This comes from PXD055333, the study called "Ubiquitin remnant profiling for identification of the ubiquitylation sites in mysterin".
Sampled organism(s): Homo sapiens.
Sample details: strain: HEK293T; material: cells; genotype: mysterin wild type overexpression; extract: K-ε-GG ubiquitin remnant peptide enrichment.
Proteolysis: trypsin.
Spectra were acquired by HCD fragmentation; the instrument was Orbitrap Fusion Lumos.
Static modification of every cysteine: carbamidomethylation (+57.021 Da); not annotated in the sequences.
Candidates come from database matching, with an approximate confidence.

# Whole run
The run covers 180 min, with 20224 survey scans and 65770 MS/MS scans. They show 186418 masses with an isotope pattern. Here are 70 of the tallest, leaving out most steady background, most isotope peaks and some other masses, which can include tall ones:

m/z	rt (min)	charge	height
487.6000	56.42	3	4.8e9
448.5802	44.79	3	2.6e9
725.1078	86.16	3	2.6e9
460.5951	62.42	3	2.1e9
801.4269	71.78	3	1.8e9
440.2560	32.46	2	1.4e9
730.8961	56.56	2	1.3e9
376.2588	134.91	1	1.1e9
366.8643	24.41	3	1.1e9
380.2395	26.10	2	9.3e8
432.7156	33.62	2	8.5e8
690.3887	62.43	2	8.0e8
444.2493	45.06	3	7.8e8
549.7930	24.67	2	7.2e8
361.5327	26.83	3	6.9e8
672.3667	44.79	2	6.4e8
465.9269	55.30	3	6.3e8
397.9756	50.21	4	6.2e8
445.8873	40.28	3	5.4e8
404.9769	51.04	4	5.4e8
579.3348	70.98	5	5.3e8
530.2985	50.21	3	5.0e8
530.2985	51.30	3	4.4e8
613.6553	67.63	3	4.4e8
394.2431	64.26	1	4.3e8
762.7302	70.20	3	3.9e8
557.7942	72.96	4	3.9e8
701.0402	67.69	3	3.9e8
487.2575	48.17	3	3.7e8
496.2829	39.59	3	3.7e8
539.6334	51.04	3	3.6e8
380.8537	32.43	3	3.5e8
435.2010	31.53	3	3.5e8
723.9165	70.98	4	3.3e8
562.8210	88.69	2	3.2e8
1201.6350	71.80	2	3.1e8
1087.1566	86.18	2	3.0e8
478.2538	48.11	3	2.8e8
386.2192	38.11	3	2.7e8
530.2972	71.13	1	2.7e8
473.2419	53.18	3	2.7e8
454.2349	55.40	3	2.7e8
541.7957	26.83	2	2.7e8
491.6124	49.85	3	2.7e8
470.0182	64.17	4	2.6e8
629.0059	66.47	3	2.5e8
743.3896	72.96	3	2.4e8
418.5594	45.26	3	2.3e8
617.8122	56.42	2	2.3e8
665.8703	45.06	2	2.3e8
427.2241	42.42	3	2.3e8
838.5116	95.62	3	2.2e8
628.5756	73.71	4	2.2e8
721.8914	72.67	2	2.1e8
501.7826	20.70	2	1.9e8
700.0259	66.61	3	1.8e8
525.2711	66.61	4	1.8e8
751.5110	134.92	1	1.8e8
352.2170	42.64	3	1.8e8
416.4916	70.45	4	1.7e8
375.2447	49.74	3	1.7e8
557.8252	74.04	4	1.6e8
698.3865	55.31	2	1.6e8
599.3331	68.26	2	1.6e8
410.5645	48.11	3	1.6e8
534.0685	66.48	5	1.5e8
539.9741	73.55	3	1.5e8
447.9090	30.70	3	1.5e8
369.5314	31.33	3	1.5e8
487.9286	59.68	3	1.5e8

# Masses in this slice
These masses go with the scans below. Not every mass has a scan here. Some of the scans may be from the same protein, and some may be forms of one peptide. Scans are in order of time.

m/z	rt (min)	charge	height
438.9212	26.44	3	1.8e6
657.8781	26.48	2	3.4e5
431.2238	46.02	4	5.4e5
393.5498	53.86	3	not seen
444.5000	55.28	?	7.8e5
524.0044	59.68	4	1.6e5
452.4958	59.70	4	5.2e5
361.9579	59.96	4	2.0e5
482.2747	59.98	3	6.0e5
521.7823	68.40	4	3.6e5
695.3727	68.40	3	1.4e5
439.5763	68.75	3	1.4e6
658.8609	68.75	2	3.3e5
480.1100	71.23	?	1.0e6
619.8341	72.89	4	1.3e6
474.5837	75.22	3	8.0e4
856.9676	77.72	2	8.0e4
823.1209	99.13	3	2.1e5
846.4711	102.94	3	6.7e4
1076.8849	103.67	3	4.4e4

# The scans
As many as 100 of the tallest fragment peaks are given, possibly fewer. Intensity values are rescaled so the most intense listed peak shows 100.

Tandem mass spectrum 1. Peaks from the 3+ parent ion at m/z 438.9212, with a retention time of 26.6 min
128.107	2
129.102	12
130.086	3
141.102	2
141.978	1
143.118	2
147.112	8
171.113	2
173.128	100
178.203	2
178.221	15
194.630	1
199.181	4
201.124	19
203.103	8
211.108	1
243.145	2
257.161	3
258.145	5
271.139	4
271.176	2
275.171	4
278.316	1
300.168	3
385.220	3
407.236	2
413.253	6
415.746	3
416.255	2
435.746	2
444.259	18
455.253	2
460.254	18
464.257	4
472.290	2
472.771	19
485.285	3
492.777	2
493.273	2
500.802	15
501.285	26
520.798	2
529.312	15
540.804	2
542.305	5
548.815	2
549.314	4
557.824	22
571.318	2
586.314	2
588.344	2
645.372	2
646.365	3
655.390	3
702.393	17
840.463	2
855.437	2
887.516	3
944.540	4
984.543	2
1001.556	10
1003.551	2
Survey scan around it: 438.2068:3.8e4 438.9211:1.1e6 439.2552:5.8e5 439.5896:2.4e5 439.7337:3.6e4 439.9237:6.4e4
Candidate sequences:
1. SLIGK[GG]K[GG]GQQK 90%
Source protein: Histone H2A.Z (H2AZ1, P0C0S5) (or a close relative)
Peaks accounted for: 173.128: a2 | 501.285: y7²⁺ | 557.824: y8²⁺ | 201.124: b2 | 472.771: y6²⁺ | 460.254: y4 | 702.393: y5 | 129.102: y1-H2O | 1001.556: y7 | 147.112: y1 | 413.253: internal IGK[GG] | 542.305: internal GK[GG]K[GG] | 258.145: y2-NH3 | 464.257: y6-NH3²⁺ | 944.540: y6 | 549.314: y8-NH3²⁺ | 275.171: y2 | 300.168: internal GK[GG] | 655.390: internal IGK[GG]K[GG] | 257.161: y2-H2O | 485.285: internal K[GG]K[GG] | 130.086: y1-NH3 | 385.220: y3-H2O | 520.798: b8²⁺ | 171.113: internal IG | 143.118: internal IG-CO

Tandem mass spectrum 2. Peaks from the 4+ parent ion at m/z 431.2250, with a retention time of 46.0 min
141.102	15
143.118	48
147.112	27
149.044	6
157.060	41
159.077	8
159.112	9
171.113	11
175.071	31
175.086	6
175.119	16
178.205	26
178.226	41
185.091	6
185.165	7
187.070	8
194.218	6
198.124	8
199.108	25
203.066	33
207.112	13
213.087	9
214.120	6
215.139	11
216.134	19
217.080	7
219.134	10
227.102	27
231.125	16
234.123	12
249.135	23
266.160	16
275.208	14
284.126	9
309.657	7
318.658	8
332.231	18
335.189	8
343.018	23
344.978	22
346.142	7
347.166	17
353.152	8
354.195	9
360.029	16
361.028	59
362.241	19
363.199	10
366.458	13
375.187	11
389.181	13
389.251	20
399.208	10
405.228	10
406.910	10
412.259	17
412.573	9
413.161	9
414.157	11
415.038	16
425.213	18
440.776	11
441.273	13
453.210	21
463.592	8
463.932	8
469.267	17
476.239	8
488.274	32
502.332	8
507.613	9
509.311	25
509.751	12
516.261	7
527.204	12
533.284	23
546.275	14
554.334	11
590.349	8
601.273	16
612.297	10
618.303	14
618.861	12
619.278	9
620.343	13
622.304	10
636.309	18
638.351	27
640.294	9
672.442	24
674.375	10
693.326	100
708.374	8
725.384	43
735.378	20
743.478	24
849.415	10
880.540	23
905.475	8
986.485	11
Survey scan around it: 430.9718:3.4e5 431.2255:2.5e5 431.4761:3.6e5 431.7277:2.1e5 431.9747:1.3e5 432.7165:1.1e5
Candidate sequences:
1. SDPEGENIHAGLLK[GG]K 95%
Source protein: Pyridoxal-dependent decarboxylase domain-containing protein 1 (PDXDC1, Q6P996)
Peaks accounted for: 203.066: b2 | 175.071: a2 | 147.112: y1 | 638.351: y11-H2O²⁺ | 743.478: y6 | 672.442: y5 | 880.540: y7 | 389.251: y2 | 618.861: y10²⁺ | 554.334: y9²⁺ | 440.776: y7²⁺ | 502.332: y3

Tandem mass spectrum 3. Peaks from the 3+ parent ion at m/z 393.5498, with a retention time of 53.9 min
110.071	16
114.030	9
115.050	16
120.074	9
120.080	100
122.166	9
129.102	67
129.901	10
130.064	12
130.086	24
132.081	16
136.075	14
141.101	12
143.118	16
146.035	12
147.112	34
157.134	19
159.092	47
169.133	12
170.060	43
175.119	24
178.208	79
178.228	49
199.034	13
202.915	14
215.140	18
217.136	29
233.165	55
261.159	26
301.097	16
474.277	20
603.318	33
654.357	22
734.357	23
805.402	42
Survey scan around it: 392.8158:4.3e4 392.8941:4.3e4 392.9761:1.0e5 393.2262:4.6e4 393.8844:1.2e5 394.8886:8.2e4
Candidate sequences:
1. LFLAMEK[GG]GR 95%
Source protein: Sphingosine kinase 1 (SPHK1, Q9NYA1)
Peaks accounted for: 120.080: immonium F | 233.165: a2 | 805.402: y6 | 603.318: y4 | 261.159: b2 | 175.119: y1 | 734.357: y5 | 474.277: y3

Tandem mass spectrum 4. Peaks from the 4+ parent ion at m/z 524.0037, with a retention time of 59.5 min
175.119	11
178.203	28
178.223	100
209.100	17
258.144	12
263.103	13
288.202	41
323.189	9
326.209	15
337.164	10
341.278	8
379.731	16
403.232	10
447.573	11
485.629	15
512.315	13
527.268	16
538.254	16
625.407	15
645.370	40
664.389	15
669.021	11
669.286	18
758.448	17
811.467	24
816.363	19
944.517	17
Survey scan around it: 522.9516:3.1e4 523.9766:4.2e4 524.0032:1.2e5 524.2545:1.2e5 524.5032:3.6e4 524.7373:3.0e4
Candidate sequences:
1. AHQLVHEGYK[GG]FMFDEK 90%
Source protein: Serine/threonine-protein phosphatase 6 catalytic subunit (PPP6C, O00743)
Peaks accounted for: 816.363: y6 | 669.286: y5 | 209.100: b2 | 538.254: y4 | 258.144: y2-H2O | 337.164: b3

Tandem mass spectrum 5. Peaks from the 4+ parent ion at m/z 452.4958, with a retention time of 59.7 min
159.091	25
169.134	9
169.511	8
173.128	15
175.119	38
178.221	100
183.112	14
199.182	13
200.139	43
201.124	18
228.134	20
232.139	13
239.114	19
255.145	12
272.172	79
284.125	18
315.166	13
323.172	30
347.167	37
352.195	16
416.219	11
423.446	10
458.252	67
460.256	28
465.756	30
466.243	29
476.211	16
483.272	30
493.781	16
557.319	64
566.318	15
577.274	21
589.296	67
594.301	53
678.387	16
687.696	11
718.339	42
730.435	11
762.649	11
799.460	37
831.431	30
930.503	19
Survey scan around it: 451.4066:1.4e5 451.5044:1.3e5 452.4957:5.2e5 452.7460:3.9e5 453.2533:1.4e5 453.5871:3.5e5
Candidate sequences:
1. HTLNQIDSVK[GG]VWPR 99%
Source protein: Alpha-2-HS-glycoprotein (AHSG, P12763, Bos taurus), a common contaminant
Peaks accounted for: 272.172: y2 | 458.252: y3 | 557.319: y4 | 594.301: b5 | 175.119: y1 | 799.460: y5 | 466.243: b4 | 159.091: immonium W | 577.274: b5-NH3 | 239.114: b2 | 352.195: b3 | 255.145: y2-NH3

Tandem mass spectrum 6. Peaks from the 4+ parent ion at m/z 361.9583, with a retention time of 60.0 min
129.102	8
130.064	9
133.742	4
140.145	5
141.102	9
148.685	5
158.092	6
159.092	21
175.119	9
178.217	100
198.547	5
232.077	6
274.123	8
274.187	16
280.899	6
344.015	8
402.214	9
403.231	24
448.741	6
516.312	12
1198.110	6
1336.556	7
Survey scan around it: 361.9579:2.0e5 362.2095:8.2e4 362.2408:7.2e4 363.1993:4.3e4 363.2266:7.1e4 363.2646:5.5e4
Candidate sequences:
1. KCLVK[GG]WLEVR 95%
Source protein: RING finger protein 122 (RNF122, Q9H9V4)
Peaks accounted for: 403.231: y3 | 159.092: immonium W | 274.187: y2 | 516.312: y4 | 402.214: b3 | 175.119: y1 | 158.092: y1-NH3

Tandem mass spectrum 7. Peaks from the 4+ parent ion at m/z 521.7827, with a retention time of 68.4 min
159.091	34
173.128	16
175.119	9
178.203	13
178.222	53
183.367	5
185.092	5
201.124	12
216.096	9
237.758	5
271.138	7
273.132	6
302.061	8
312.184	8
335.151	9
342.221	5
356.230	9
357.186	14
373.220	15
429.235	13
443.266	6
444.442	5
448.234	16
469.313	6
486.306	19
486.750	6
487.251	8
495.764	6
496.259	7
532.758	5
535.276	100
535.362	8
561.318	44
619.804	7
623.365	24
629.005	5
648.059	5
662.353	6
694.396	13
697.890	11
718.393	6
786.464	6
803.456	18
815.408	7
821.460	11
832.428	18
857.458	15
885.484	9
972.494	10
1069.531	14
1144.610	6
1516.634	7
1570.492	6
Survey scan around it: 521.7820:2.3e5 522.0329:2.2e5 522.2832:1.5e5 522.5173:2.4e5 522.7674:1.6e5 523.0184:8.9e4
Candidate sequences:
1. VTNEFVHINNLK[GG]LICR 99%
Source protein: Serine/threonine-protein phosphatase 6 catalytic subunit (PPP6C, O00743)
Peaks accounted for: 561.318: y4 | 803.456: y5 | 448.234: y3 | 173.128: a2 | 201.124: b2 | 697.890: y10²⁺ | 885.484: y13²⁺ | 335.151: y2 | 175.119: y1 | 662.353: y15³⁺ | 469.313: internal LK[GG]L

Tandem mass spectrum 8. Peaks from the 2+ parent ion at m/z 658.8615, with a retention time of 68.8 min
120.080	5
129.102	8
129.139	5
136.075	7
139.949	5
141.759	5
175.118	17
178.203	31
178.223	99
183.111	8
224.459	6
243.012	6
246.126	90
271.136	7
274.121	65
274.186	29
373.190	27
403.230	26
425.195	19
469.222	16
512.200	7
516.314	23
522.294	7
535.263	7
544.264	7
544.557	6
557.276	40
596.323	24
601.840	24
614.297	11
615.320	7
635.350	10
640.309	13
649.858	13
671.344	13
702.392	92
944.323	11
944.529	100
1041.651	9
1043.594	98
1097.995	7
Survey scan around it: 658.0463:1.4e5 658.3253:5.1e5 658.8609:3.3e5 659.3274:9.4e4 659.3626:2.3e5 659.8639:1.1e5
Relative to scan 6, the neutral mass is about 128.10 Da lighter. Recurring here: that scan's y1, y2, y3 and y4. Moved by the same mass: that scan's b3 to 274.121 (b2 here).
Candidate sequences:
1. CLVK[GG]WLEVR 99%
Source protein: RING finger protein 122 (RNF122, Q9H9V4)
Peaks accounted for: 944.529: y6 | 1043.594: y7 | 702.392: y5 | 246.126: a2 | 274.121: b2 | 274.186: y2 | 373.190: b3 | 403.230: y3 | 516.314: y4 | 175.118: y1 | 671.344: internal K[GG]WLE | 649.858: prec-H2O²⁺ | 522.294: y7²⁺ | 615.320: b4

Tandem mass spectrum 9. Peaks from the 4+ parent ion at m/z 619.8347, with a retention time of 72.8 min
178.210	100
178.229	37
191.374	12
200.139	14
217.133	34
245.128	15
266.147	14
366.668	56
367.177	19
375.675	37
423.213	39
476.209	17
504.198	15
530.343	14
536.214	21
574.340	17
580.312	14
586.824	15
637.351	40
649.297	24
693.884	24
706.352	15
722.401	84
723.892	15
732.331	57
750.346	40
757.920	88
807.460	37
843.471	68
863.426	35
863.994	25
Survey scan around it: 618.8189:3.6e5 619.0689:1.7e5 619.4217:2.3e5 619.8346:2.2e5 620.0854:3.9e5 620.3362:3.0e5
Candidate sequences:
1. HDDPALTLVAGLTSNKPTDK[GG]LR 99%
Source protein: Pyridoxal-dependent decarboxylase domain-containing protein 1 (PDXDC1, Q6P996)
Peaks accounted for: 757.920: y13²⁺ | 722.401: y12²⁺ | 843.471: y6 | 732.331: b7-H2O | 366.668: b7-H2O²⁺ | 750.346: b7 | 637.351: y10²⁺ | 423.213: b8-H2O²⁺ | 375.675: b7²⁺ | 807.460: y14²⁺ | 863.426: b8 | 863.994: y15²⁺ | 649.297: b6 | 693.884: y11²⁺ | 536.214: b5 | 586.824: y9²⁺ | 530.343: y3

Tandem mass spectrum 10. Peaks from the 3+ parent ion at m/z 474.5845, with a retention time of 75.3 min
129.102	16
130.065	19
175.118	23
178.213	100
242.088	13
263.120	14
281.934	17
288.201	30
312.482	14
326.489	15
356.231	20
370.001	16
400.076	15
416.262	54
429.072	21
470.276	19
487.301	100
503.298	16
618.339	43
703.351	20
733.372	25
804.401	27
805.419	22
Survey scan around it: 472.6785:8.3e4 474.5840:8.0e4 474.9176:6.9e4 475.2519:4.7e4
Candidate sequences:
1. LK[GG]FWDMAQLR 99%
Source protein: WD repeat-containing protein 55 (WDR55, Q9H6Y2)
Peaks accounted for: 487.301: y4 | 416.262: y3 | 618.339: y5 | 288.201: y2 | 804.401: b5 | 733.372: y6 | 175.118: y1 | 356.231: b2 | 470.276: y4-NH3 | 503.298: b3

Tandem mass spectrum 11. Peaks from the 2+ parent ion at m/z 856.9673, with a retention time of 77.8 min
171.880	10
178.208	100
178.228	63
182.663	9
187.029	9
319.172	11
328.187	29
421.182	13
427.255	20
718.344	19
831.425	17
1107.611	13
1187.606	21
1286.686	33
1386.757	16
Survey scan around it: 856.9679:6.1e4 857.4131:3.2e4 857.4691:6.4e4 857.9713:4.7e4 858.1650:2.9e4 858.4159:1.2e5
Candidate sequences:
1. [Acetyl]-ATLVVNK[GG]LGAGVDSGR 90%
Source protein: E3 ubiquitin-protein ligase TRIM23 (TRIM23, P36406)
Peaks accounted for: 1286.686: y12 | 328.187: b3 | 1187.606: y11 | 427.255: b4 | 718.344: y8 | 831.425: y9 | 319.172: y3

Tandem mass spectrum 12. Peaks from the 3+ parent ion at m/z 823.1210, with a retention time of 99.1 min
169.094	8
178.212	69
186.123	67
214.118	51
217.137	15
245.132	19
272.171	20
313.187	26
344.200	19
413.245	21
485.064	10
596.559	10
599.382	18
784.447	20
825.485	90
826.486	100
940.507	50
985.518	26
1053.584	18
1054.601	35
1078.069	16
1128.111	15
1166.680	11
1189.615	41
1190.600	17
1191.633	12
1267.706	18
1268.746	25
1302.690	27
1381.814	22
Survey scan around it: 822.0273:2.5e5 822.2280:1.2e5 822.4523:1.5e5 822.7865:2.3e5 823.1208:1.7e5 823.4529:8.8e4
Candidate sequences: no confident match

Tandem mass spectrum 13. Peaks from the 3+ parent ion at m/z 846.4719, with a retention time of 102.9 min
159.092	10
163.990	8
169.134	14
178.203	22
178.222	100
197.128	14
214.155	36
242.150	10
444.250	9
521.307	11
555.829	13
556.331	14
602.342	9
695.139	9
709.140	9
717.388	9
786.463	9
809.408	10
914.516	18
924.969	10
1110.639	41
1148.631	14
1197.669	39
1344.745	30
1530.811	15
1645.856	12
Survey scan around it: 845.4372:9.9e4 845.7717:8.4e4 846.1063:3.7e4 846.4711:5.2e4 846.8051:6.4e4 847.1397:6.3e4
Candidate sequences:
1. QIPVVGSVLNWFSPVQALQK[GG]GR 90%
Source protein: Pyridoxal-dependent decarboxylase domain-containing protein 1 (PDXDC1, Q6P996)
Peaks accounted for: 1110.639: y9 | 1197.669: y10 | 214.155: a2 | 1344.745: y11 | 914.516: y7 | 1530.811: y12 | 1148.631: y20²⁺ | 197.128: internal PV | 556.331: y9²⁺ iso1 | 169.134: internal PV-CO | 555.829: y9²⁺ | 159.092: immonium W | 242.150: b2 | 602.342: y4 | 786.463: y6

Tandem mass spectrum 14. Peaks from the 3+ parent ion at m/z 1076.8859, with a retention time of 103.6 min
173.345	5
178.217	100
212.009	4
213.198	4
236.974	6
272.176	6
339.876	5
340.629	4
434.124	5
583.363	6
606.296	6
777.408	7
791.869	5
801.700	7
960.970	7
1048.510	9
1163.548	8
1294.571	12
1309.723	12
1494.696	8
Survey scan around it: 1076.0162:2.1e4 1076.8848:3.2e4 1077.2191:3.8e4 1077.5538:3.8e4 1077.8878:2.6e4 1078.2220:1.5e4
Candidate sequences:
1. WLGEQLK[GG]QLVPASGLTVMDLEAEGTCLR 60%
2. other 40%
Source protein: Pyridoxal-dependent decarboxylase domain-containing protein 1 (PDXDC1, Q6P996) (or a close relative), if the peptide is right
Peaks accounted for: 1294.571: y11 | 1309.723: b10 | 1048.510: y9 | 1163.548: y10 | 1494.696: y13 | 606.296: y5 | 272.176: a2

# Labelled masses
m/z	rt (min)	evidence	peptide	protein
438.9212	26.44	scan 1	SLIGK[GG]K[GG]GQQK	H2AZ1 (or a close relative)
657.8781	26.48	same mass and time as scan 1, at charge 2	SLIGK[GG]K[GG]GQQK	H2AZ1 (or a close relative)
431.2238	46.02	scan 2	SDPEGENIHAGLLK[GG]K	PDXDC1
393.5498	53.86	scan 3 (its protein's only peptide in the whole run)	LFLAMEK[GG]GR	SPHK1 (rests on one peptide)
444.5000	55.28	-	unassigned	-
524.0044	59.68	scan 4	AHQLVHEGYK[GG]FMFDEK	PPP6C
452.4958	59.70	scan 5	HTLNQIDSVK[GG]VWPR	AHSG of Bos taurus, a contaminant
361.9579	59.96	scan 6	KCLVK[GG]WLEVR	RNF122
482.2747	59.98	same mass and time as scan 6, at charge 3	KCLVK[GG]WLEVR	RNF122
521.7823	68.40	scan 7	VTNEFVHINNLK[GG]LICR	PPP6C
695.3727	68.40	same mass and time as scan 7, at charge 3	VTNEFVHINNLK[GG]LICR	PPP6C
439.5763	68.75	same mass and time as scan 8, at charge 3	CLVK[GG]WLEVR	RNF122
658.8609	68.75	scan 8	CLVK[GG]WLEVR	RNF122
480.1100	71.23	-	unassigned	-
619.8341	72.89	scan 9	HDDPALTLVAGLTSNKPTDK[GG]LR	PDXDC1
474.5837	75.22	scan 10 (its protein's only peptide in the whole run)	LK[GG]FWDMAQLR	WDR55 (rests on one peptide)
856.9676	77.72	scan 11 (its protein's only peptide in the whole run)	[Acetyl]-ATLVVNK[GG]LGAGVDSGR	TRIM23 (rests on one peptide)
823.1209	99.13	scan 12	unassigned	-
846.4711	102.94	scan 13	QIPVVGSVLNWFSPVQALQK[GG]GR	PDXDC1
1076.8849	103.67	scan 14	WLGEQLK[GG]QLVPASGLTVMDLEAEGTCLR (uncertain)	PDXDC1 (or a close relative), if the peptide is right

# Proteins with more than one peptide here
- Scans 2, 9 and 13: 3 peptides of Pyridoxal-dependent decarboxylase domain-containing protein 1 (PDXDC1, Q6P996). These scans cover residues 316-337, 537-551 and 640-661 of its 788 residues. Scan 14 may belong here too.
- Scans 4 and 7: 2 peptides of Serine/threonine-protein phosphatase 6 catalytic subunit (PPP6C, O00743). These scans cover residues 220-251 of its 305 residues.
- Scans 6 and 8: 2 peptides of RING finger protein 122 (RNF122, Q9H9V4). These scans cover residues 118-127 of its 155 residues.